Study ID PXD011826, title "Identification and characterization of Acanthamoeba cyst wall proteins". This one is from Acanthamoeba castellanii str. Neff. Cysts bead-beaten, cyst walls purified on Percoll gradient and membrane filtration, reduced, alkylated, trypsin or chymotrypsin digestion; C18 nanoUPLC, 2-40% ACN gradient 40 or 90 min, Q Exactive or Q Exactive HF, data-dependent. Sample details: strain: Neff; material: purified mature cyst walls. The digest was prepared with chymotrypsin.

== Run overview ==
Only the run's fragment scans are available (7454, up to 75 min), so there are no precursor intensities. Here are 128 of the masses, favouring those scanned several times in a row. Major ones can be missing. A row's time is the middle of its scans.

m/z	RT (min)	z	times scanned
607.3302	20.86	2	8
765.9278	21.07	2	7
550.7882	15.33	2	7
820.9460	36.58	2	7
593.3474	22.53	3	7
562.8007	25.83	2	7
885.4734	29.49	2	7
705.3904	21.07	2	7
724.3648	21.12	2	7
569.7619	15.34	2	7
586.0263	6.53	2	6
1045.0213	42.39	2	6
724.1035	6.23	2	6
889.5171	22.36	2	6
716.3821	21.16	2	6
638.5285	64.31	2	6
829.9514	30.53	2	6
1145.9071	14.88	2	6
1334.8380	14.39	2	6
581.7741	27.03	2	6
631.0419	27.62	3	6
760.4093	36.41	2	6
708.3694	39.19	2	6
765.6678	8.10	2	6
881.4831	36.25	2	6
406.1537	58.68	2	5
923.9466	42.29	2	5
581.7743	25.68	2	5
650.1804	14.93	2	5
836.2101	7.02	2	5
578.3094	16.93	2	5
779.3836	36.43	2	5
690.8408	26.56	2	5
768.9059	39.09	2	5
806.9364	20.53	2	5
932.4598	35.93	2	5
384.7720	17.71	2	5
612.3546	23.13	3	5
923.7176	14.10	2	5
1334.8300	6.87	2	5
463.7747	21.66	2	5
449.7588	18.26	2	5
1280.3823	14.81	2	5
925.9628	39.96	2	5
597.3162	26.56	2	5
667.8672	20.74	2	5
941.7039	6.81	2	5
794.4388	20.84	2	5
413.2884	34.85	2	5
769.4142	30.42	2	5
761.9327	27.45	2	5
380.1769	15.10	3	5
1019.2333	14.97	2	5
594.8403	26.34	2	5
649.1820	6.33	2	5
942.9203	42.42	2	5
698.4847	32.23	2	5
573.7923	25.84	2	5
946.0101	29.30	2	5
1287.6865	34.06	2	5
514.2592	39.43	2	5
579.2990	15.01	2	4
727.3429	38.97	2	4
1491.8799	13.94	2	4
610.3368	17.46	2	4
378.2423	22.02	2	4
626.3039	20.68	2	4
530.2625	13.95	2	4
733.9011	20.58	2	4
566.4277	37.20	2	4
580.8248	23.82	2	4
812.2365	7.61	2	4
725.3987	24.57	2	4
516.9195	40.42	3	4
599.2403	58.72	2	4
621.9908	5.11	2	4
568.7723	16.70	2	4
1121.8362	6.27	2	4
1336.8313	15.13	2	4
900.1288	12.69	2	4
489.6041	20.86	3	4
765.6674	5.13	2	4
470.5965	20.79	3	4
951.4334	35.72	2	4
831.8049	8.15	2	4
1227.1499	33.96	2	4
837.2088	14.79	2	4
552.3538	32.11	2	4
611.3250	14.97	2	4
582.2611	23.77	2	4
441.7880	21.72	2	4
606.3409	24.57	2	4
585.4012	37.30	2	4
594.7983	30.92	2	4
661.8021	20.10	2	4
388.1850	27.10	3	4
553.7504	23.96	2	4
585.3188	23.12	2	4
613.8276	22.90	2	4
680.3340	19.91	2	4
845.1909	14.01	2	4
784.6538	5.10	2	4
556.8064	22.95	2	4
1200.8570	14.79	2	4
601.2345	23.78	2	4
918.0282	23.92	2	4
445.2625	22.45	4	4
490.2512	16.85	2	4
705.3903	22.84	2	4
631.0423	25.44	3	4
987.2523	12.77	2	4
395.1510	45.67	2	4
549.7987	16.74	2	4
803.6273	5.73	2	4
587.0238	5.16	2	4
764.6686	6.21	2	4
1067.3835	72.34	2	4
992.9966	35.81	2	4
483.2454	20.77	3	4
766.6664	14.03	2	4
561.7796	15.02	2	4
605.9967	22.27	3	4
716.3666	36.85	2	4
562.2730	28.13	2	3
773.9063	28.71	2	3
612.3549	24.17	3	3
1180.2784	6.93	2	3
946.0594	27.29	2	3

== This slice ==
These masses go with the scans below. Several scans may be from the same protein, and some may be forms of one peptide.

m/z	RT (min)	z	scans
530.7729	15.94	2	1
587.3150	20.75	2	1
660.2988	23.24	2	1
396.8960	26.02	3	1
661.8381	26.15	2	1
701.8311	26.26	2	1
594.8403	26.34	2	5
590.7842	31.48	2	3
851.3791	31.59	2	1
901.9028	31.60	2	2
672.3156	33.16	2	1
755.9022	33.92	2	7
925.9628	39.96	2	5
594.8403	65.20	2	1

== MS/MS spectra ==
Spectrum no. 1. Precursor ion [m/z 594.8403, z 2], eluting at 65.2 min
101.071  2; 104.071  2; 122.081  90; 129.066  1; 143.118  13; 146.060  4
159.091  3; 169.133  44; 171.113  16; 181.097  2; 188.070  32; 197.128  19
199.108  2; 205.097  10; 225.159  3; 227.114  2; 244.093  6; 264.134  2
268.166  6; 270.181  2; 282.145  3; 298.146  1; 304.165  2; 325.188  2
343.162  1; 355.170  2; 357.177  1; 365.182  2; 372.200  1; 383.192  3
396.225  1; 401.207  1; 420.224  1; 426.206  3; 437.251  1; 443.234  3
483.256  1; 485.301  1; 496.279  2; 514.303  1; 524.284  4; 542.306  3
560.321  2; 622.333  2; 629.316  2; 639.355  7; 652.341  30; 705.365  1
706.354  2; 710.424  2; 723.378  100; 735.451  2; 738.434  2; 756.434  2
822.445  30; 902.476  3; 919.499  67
Best match: GLVPVAGASRVY (confidence 0.75); something unlisted (confidence 0.25)
Annotated peaks: 101.07 int AG-CO; 129.07 int AG; 143.12 a2; 169.13 int VP-CO; 171.11 b2; 197.13 int VP; 268.17 int PVA; 270.18 b3; 325.19 int PVAG; 372.20 int GASR; 396.23 int PVAGA; 420.22 y3-NH3; 437.25 y3; 483.26 int PVAGAS; 524.28 y4; 652.34 y6; 705.37 y7-H2O; 706.35 y7-NH3; 723.38 y7; 822.45 y8; 902.48 y9-NH3; 919.50 y9

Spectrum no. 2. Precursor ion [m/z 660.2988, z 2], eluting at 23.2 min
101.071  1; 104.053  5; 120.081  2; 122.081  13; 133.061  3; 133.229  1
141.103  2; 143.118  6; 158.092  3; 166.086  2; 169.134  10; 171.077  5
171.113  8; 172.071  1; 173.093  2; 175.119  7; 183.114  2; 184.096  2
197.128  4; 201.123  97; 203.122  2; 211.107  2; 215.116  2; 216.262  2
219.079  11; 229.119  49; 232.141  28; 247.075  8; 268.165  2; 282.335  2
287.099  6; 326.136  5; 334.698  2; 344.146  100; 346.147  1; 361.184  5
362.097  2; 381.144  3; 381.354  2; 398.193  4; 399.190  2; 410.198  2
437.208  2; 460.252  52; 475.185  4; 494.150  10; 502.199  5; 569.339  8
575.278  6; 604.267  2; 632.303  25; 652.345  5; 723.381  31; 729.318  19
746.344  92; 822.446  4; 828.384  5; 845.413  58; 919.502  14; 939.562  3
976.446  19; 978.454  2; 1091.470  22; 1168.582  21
Best match: DLDMVNGDVEGR (confidence 0.99)
From: Choice-of-anchor A domain-containing protein (ACA1_164810, L8GRM4)
Annotated peaks: 104.05 imm(M); 158.09 y1-NH3; 172.07 int NG; 175.12 y1; 201.12 a2; 211.11 b2-H2O; 215.12 y2-NH3; 219.08 int DM-CO; 229.12 b2; 232.14 y2; 247.08 int DM; 287.10 int NGD; 326.14 b3-H2O; 344.15 b3; 361.18 y3; 460.25 y4; 475.19 b4; 575.28 y5; 632.30 y6; 729.32 y7-NH3; 746.34 y7; 828.38 y8-NH3; 845.41 y8; 976.45 y9; 1091.47 y10

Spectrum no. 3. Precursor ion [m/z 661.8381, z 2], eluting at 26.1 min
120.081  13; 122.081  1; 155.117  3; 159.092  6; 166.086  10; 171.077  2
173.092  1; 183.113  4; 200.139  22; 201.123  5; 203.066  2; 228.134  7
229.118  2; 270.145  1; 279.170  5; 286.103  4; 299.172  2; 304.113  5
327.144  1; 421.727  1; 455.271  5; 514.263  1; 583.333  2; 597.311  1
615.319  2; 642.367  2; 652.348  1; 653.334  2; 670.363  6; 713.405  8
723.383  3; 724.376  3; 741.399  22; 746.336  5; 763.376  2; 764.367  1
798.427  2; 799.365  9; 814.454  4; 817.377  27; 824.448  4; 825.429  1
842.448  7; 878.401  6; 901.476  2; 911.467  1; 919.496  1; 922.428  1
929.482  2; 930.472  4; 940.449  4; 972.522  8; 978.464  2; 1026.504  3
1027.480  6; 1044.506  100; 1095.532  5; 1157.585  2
Best match: NLARQSATSN[Deamidated]LF (confidence 0.99)
From: a variant or close relative of Carbohydrate binding domain cbm49 protein (ACA1_245650, L8GK98)
Annotated peaks: 120.08 imm(F); 166.09 y1; 173.09 int AT; 200.14 a2; 201.12 int N[Deamidated]L-CO; 203.07 int SN[Deamidated]; 228.13 b2; 229.12 int N[Deamidated]L; 279.17 y2; 286.10 int TSN[Deamidated]-H2O; 299.17 b3; 304.11 int TSN[Deamidated]; 421.73 b8++; 455.27 b4; 583.33 b5; 642.37 a6; 652.35 b6-H2O; 670.36 b6; 713.41 a7; 723.38 b7-H2O; 724.38 b7-NH3; 741.40 b7; 814.45 a8; 825.43 b8-NH3; 842.45 b8; 911.47 b9-H2O; 929.48 b9; 1026.50 b10-H2O; 1027.48 b10-NH3; 1044.51 b10; 1095.53 y10; 1157.59 b11

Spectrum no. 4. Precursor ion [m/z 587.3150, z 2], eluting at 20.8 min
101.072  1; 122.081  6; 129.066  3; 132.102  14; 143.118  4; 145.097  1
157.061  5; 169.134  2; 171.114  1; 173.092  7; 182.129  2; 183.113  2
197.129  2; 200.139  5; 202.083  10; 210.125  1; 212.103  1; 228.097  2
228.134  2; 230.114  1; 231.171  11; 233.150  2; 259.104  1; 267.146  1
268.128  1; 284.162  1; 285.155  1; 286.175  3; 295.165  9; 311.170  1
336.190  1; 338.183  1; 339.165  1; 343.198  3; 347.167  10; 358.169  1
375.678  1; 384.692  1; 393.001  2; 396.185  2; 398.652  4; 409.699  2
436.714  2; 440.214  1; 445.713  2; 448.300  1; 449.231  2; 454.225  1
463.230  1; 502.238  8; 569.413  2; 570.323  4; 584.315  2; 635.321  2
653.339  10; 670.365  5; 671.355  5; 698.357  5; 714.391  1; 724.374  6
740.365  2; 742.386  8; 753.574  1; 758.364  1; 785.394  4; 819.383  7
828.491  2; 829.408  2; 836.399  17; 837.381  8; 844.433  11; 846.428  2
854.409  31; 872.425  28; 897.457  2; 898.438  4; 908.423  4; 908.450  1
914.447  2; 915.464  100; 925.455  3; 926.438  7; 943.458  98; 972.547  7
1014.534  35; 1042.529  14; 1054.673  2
Best match: NSGSRPVSSAVI (confidence 0.99)
From: Carbohydrate binding domain cbm49 protein (ACA1_245650, L8GK98)
Annotated peaks: 132.10 y1; 143.12 int AV-CO; 169.13 int PV-CO; 171.11 int AV; 197.13 int PV; 202.08 b2; 231.17 y2; 259.10 b3; 284.16 int PVS; 436.71 b9++; 463.23 b10-H2O++; 502.24 b5; 670.37 a7; 698.36 b7; 785.39 b8; 828.49 y8; 844.43 a9; 854.41 b9-H2O; 872.43 b9; 915.46 a10; 925.46 b10-H2O; 926.44 b10-NH3; 943.46 b10; 972.55 y10; 1014.53 a11; 1042.53 b11

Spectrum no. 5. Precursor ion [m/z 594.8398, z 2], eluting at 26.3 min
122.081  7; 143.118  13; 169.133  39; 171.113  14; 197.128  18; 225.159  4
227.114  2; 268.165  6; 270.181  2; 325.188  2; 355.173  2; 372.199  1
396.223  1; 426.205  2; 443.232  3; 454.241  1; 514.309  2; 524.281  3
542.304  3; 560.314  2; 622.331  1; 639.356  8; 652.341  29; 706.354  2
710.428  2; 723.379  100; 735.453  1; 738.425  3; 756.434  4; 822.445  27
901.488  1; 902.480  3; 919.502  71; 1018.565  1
Best match: GLVPVAGASRVY (confidence 0.75); something unlisted (confidence 0.25)
Annotated peaks: 143.12 a2; 169.13 int VP-CO; 171.11 b2; 197.13 int VP; 268.17 int PVA; 270.18 b3; 325.19 int PVAG; 372.20 int GASR; 396.22 int PVAGA; 524.28 y4; 652.34 y6; 706.35 y7-NH3; 723.38 y7; 822.45 y8; 901.49 y9-H2O; 902.48 y9-NH3; 919.50 y9; 1018.57 y10

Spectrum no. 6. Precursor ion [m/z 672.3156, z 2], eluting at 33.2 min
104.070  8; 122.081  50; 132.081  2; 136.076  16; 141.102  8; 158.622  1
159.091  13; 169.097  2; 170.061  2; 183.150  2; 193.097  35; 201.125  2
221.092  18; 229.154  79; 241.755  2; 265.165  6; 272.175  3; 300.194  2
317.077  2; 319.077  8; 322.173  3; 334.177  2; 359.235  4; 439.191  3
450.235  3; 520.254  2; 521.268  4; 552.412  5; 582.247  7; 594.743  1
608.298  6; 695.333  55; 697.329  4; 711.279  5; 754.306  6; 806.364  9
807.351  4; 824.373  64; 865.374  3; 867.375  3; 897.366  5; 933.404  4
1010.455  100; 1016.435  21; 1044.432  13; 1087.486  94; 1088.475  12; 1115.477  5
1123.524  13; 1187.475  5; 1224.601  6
Best match: unidentified

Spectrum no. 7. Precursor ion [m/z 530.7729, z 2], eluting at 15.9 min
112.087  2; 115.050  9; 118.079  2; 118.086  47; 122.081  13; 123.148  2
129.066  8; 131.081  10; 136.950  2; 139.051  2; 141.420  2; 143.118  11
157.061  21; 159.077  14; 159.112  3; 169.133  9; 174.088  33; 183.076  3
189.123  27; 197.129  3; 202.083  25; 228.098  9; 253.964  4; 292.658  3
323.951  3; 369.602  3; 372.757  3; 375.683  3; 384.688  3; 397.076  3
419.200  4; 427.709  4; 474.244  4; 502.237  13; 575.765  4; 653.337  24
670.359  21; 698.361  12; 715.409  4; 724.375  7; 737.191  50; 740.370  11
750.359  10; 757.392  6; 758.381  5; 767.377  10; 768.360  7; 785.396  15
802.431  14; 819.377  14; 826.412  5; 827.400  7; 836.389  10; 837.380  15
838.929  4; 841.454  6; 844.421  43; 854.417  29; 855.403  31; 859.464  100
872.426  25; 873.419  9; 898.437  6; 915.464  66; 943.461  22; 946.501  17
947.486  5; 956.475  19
Against scan 4, the neutral mass is about 113.08 Da lighter. Recurring here: scan 4's b2, b5, b7, b8, b9 and b10. Shifted by that mass: that scan's y2 to 118.09 (y1 here), y8 to 715.41 (y7 here), y10 to 859.46 (y9 here).
Best match: NSGSRPVSSAV (confidence 0.99)
From: Carbohydrate binding domain cbm49 protein (ACA1_245650, L8GK98)
Annotated peaks: 112.09 imm(R-NH3); 118.09 y1; 131.08 int SA-CO; 159.08 int SA; 169.13 int PV-CO; 174.09 a2; 189.12 y2; 197.13 int PV; 202.08 b2; 384.69 b8-NH3++; 427.71 b9-H2O++; 474.24 a5; 502.24 b5; 670.36 a7; 698.36 b7; 715.41 y7; 757.39 a8; 767.38 b8-H2O; 768.36 b8-NH3; 785.40 b8; 841.45 y9-H2O; 854.42 b9-H2O; 855.40 b9-NH3; 859.46 y9; 872.43 b9; 915.46 a10; 943.46 b10; 946.50 y10

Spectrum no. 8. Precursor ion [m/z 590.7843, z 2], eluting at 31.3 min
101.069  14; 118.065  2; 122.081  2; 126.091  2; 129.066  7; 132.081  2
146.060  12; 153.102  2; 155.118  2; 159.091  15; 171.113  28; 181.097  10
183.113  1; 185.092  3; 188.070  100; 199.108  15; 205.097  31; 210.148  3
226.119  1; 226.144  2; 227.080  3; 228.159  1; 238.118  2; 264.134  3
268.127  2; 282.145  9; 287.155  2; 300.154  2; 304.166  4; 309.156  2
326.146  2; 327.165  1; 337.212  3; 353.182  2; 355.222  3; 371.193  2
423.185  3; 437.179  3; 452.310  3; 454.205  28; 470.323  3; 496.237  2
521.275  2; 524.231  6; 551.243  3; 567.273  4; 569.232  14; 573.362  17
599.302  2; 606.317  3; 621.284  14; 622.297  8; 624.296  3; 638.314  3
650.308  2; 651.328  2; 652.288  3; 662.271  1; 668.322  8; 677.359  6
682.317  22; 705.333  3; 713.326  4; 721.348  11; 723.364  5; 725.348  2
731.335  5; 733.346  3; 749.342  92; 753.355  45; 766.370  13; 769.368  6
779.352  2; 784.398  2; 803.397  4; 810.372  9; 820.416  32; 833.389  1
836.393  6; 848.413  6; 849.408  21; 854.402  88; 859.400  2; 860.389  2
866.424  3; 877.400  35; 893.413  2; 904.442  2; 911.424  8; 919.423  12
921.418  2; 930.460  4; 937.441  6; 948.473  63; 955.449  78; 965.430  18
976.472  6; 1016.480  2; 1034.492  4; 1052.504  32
Best match: GAPTTAIDQVW with a sodium ion in place of a proton (+21.982 Da) (unlocalised) (confidence 0.90)
From: Carbohydrate binding domain cbm49 protein (ACA1_245650, L8GK98)
Annotated peaks: 101.07 a2; 129.07 b2; 159.09 imm(W); 171.11 int PT-CO; 181.10 int PT-H2O; 199.11 int PT; 205.10 y1; 226.12 b3; 282.15 int PTT-H2O; 300.15 int PTT; 304.17 y2; 309.16 b4-H2O; 327.17 b4; 371.19 int APTT; 423.19 int TAID[Cation:Na]; 569.23 y4; 621.28 int PTTAID[Cation:Na]; 682.32 y5; 721.35 a8; 731.34 b8-H2O; 749.34 b8; 753.36 y6; 836.39 y7-H2O; 849.41 a9; 854.40 y7; 859.40 b9-H2O; 877.40 b9; 937.44 y8-H2O; 948.47 a10; 955.45 y8; 976.47 b10; 1034.49 y9-H2O; 1052.50 y9

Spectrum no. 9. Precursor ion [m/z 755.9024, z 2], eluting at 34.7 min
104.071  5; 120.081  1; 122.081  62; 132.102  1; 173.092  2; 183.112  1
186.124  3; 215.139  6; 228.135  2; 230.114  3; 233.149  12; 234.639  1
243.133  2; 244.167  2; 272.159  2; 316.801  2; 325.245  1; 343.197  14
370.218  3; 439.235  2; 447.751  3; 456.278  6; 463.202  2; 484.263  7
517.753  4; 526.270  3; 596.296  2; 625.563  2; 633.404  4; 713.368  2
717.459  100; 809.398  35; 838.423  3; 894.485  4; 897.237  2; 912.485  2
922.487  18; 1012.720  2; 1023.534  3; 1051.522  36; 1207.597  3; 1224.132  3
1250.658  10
Best match: NVRNPGGNIEVGATL (confidence 0.98)
From: Carbohydrate binding domain cbm49 protein (ACA1_245650, L8GK98)
Annotated peaks: 132.10 y1; 186.12 a2; 215.14 y2-H2O; 228.14 int VGA; 230.11 int GAT; 233.15 y2; 343.20 y4-H2O; 370.22 b3; 484.26 b4; 517.75 b10-NH3++; 526.27 b10++; 809.40 b8; 894.49 a9; 912.49 y10-H2O; 922.49 b9; 1023.53 a10; 1051.52 b10; 1207.60 b12

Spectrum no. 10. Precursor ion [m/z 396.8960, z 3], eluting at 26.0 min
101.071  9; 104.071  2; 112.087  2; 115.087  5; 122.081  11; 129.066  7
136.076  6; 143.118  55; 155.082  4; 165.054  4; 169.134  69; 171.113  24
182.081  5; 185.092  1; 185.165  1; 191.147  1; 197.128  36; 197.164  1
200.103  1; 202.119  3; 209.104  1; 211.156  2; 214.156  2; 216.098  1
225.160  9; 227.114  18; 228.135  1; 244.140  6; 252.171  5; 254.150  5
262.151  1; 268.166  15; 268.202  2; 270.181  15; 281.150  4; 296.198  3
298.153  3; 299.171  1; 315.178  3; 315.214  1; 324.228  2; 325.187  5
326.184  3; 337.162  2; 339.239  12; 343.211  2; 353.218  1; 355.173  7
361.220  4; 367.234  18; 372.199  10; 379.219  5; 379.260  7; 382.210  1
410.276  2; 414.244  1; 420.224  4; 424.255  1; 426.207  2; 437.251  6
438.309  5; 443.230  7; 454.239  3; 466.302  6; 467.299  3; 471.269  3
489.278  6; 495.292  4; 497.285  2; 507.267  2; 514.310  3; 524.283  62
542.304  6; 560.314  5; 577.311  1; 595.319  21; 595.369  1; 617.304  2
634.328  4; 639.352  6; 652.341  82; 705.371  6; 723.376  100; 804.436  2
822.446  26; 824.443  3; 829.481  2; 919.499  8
Best match: GLVPVAGASRVY (confidence 0.75); something unlisted (confidence 0.25)
Annotated peaks: 101.07 int AG-CO; 112.09 imm(R-NH3); 129.07 int AG; 136.08 imm(Y); 143.12 a2; 169.13 int VP-CO; 171.11 b2; 182.08 y1; 197.13 int VP; 200.10 int AGA; 216.10 int GAS; 228.14 int VAG; 244.14 int SR; 252.17 b3-H2O; 268.17 int PVA; 270.18 b3; 281.15 y2; 296.20 int VPV; 299.17 int VAGA; 315.18 int ASR; 325.19 int PVAG; 339.24 a4; 343.21 int SRV; 367.23 b4; 372.20 int GASR; 414.24 int ASRV; 420.22 y3-NH3; 437.25 y3; 438.31 a5; 466.30 b5; 524.28 y4; 577.31 y5-H2O; 595.32 y5; 634.33 y6-H2O; 652.34 y6; 705.37 y7-H2O; 723.38 y7; 804.44 y8-H2O; 822.45 y8; 919.50 y9

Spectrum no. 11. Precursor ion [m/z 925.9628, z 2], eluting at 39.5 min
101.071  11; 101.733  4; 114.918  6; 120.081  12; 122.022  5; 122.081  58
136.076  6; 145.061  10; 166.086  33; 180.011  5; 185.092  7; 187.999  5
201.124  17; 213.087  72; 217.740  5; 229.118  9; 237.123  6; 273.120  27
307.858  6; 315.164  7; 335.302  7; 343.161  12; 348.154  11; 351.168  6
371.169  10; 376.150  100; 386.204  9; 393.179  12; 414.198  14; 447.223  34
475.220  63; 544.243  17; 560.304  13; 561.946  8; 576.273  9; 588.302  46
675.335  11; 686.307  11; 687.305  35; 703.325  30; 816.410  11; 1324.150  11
Best match: DLPDYVILN[Deamidated]GGLASGQAF (confidence 0.75); something unlisted (confidence 0.25)
From: Carbohydrate binding domain cbm49 protein (ACA1_245650, L8GK98), if the peptide is right
Annotated peaks: 101.07 imm(Q); 120.08 imm(F); 136.08 imm(Y); 166.09 y1; 201.12 a2; 229.12 b2; 237.12 y2; 348.15 y3-NH3; 675.34 y7-H2O; 703.33 b6; 816.41 b7

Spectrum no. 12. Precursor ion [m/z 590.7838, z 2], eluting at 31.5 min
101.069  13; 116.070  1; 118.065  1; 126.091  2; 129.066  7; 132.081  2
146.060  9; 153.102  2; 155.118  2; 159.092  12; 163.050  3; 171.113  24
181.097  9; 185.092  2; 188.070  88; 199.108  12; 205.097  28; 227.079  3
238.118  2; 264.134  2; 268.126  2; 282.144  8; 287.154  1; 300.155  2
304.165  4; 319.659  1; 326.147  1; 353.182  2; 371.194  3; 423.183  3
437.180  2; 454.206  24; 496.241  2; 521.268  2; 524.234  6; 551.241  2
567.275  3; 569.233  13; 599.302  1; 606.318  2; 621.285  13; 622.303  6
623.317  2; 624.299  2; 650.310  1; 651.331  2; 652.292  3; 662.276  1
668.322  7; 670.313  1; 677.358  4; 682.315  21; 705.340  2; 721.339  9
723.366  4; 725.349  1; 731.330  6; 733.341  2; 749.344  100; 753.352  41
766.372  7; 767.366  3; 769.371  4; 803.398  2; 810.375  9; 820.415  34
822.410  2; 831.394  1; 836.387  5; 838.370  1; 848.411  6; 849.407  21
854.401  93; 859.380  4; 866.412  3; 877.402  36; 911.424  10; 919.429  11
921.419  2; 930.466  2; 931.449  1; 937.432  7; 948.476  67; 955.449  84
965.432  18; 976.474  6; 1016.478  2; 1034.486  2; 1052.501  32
The same precursor as scan 8 and at about the same time. Shared peaks include scan 8's y1, y2, y4, y5, y6, y7, y8 and y9.
Best match: GAPTTAIDQVW with a sodium ion in place of a proton (+21.982 Da); the site is not settled (confidence 0.90)
From: Carbohydrate binding domain cbm49 protein (ACA1_245650, L8GK98)
Annotated peaks: 101.07 a2; 129.07 b2; 159.09 imm(W); 171.11 int PT-CO; 181.10 int PT-H2O; 199.11 int PT; 205.10 y1; 282.14 int PTT-H2O; 300.16 int PTT; 304.17 y2; 371.19 int APTT; 423.18 int TAID[Cation:Na]; 569.23 y4; 621.29 int PTTAID[Cation:Na]; 682.32 y5; 731.33 b8-H2O; 749.34 b8; 753.35 y6; 836.39 y7-H2O; 849.41 a9; 854.40 y7; 877.40 b9; 937.43 y8-H2O; 948.48 a10; 955.45 y8; 976.47 b10; 1034.49 y9-H2O; 1052.50 y9

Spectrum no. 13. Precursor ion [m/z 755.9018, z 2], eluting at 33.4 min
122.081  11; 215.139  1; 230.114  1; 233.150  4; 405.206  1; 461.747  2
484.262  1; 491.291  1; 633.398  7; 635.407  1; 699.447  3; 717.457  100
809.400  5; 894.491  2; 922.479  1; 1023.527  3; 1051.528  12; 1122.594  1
The same precursor as scan 9. Shared peaks include scan 9's b4, b8, b9, b10 and y2.
Best match: NVRNPGGNIEVGATL (confidence 0.90)
From: Carbohydrate binding domain cbm49 protein (ACA1_245650, L8GK98)
Annotated peaks: 215.14 y2-H2O; 233.15 y2; 405.21 b8++; 461.75 b9++; 484.26 b4; 809.40 b8; 894.49 a9; 922.48 b9; 1023.53 a10; 1051.53 b10

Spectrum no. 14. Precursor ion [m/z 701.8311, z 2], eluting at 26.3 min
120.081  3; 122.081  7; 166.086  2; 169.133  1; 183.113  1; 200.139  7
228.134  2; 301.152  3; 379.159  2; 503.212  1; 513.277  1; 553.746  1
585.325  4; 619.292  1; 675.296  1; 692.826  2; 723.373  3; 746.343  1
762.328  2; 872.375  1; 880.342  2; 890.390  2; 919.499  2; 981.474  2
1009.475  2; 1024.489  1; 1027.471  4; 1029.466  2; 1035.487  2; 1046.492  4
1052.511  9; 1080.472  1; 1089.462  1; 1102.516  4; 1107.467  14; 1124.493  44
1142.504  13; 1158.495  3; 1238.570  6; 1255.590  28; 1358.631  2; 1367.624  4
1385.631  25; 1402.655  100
Best match: NLERQSATSDLF with a sodium ion in place of a proton (+21.982 Da); the site is not settled (confidence 0.90)
From: Carbohydrate binding domain cbm49 protein (ACA1_245650, L8GK98)
Annotated peaks: 120.08 imm(F); 166.09 y1; 200.14 a2; 228.13 b2; 503.21 y4; 513.28 b4; 553.75 b10-H2O++; 619.29 b11++; 675.30 y6; 692.83 prec-H2O++; 762.33 y7; 872.38 y8-H2O; 890.39 y8; 1029.47 y9-NH3; 1046.49 y9; 1107.47 b10-NH3; 1124.49 b10; 1158.50 y10-NH3; 1402.66 prec

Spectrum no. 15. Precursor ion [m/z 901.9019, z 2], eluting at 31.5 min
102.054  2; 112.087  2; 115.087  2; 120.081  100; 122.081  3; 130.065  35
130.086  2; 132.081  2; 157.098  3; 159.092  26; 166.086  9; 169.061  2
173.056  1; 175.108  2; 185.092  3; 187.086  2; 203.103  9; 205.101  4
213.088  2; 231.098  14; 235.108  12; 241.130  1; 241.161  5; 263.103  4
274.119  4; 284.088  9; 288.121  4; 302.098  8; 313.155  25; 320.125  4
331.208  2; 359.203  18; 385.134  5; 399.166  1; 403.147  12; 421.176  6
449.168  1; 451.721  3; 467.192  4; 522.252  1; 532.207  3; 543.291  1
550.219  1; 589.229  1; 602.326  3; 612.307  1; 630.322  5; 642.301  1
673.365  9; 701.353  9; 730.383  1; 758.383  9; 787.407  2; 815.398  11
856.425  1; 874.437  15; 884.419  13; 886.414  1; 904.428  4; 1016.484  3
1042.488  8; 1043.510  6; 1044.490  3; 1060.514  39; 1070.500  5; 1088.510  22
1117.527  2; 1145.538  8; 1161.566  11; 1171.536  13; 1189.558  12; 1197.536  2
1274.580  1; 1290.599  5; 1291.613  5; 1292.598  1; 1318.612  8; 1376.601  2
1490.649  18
Best match: TTRPSSAGGSWTEGDFF (confidence 0.99)
From: Carbohydrate binding domain cbm49 protein (ACA1_245650, L8GK98)
Annotated peaks: 102.05 imm(E); 112.09 imm(R-NH3); 120.08 imm(F); 159.09 imm(W); 166.09 y1; 173.06 int GD; 175.11 a2; 185.09 b2-H2O; 203.10 b2; 213.09 int TE-H2O; 231.10 int TE; 235.11 int DF-CO; 263.10 int DF; 274.12 int SW; 284.09 int EGD-H2O; 288.12 int TEG; 302.10 int EGD; 313.16 y2; 320.13 int GDF; 331.21 a3; 359.20 b3; 403.15 int TEGD; 449.17 int EGDF; 451.72 b10++; 467.19 y4-H2O; 543.29 b5; 602.33 a6; 612.31 b6-H2O; 630.32 b6; 673.37 a7; 701.35 b7; 730.38 a8; 758.38 b8; 787.41 a9; 815.40 b9; 884.42 b10-H2O; 1060.51 a11; 1070.50 b11-H2O; 1088.51 b11; 1161.57 a12; 1171.54 b12-H2O; 1189.56 b12; 1318.61 b13; 1490.65 b15

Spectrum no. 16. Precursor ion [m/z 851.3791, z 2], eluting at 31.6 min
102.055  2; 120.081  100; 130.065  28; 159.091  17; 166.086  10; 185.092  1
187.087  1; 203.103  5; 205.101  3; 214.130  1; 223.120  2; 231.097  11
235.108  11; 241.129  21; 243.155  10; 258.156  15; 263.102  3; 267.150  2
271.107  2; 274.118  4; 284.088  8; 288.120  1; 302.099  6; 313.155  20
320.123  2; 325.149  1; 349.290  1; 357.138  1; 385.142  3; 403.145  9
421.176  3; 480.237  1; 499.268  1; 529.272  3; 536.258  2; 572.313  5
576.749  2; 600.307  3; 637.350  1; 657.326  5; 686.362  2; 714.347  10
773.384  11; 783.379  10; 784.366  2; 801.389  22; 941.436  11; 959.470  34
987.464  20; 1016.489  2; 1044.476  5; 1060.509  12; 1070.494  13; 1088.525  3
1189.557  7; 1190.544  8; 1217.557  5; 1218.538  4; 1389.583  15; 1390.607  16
Against scan 15, this peptide measures about 101.05 Da lighter. Recurring here: that scan's y1 and y2. Moved by the same mass: that scan's b3 to 258.16 (b2 here), b6 to 529.27 (b5 here), b7 to 600.31 (b6 here), b8 to 657.33 (b7 here), b9 to 714.35 (b8 here).
Best match: TRPSSAGGSWTEGDFF (confidence 0.99)
From: Carbohydrate binding domain cbm49 protein (ACA1_245650, L8GK98)
Annotated peaks: 102.06 imm(E); 120.08 imm(F); 159.09 imm(W); 166.09 y1; 185.09 int PS; 203.10 int TE-CO; 231.10 int TE; 235.11 int DF-CO; 241.13 b2-NH3; 258.16 b2; 263.10 int DF; 274.12 int SW; 284.09 int EGD-H2O; 288.12 int TEG; 302.10 int EGD; 313.16 y2; 320.12 int GDF; 403.15 int TEGD; 529.27 b5; 572.31 a6; 600.31 b6; 657.33 b7; 686.36 a8; 714.35 b8; 773.38 a9; 783.38 b9-H2O; 784.37 b9-NH3; 801.39 b9; 959.47 a10; 987.46 b10; 1060.51 a11; 1070.49 b11-H2O; 1088.53 b11; 1189.56 a12; 1217.56 b12; 1389.58 b14

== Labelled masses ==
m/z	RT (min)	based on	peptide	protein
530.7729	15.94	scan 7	NSGSRPVSSAV	Carbohydrate binding domain cbm49 protein (L8GK98)
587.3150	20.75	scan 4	NSGSRPVSSAVI	Carbohydrate binding domain cbm49 protein (L8GK98)
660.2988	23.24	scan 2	DLDMVNGDVEGR	Choice-of-anchor A domain-containing protein (L8GRM4)
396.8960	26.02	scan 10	GLVPVAGASRVY (uncertain)	-
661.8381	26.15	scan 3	NLARQSATSN[Deamidated]LF	a variant or close relative of Carbohydrate binding domain cbm49 protein (L8GK98)
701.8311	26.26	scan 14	NLERQSATSDLF, carrying a sodium ion in place of a proton (+21.982 Da) at an undetermined site	Carbohydrate binding domain cbm49 protein (L8GK98)
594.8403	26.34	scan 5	GLVPVAGASRVY (uncertain)	-
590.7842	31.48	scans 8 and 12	GAPTTAIDQVW and a sodium ion in place of a proton (+21.982 Da), position not fixed by the fragments	Carbohydrate binding domain cbm49 protein (L8GK98)
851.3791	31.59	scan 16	TRPSSAGGSWTEGDFF	Carbohydrate binding domain cbm49 protein (L8GK98)
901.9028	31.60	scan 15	TTRPSSAGGSWTEGDFF	Carbohydrate binding domain cbm49 protein (L8GK98)
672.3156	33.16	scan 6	no label	-
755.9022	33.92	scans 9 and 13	NVRNPGGNIEVGATL	Carbohydrate binding domain cbm49 protein (L8GK98)
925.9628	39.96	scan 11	DLPDYVILN[Deamidated]GGLASGQAF (uncertain)	Carbohydrate binding domain cbm49 protein (L8GK98), if the peptide is right
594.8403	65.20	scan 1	GLVPVAGASRVY (uncertain)	-

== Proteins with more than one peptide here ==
- Scans 3, 4, 7, 8, 9, 12, 13, 14, 15 and 16: 8 peptides of Carbohydrate binding domain cbm49 protein (ACA1_245650, L8GK98) or of its close relatives. Scan 11 may belong here too.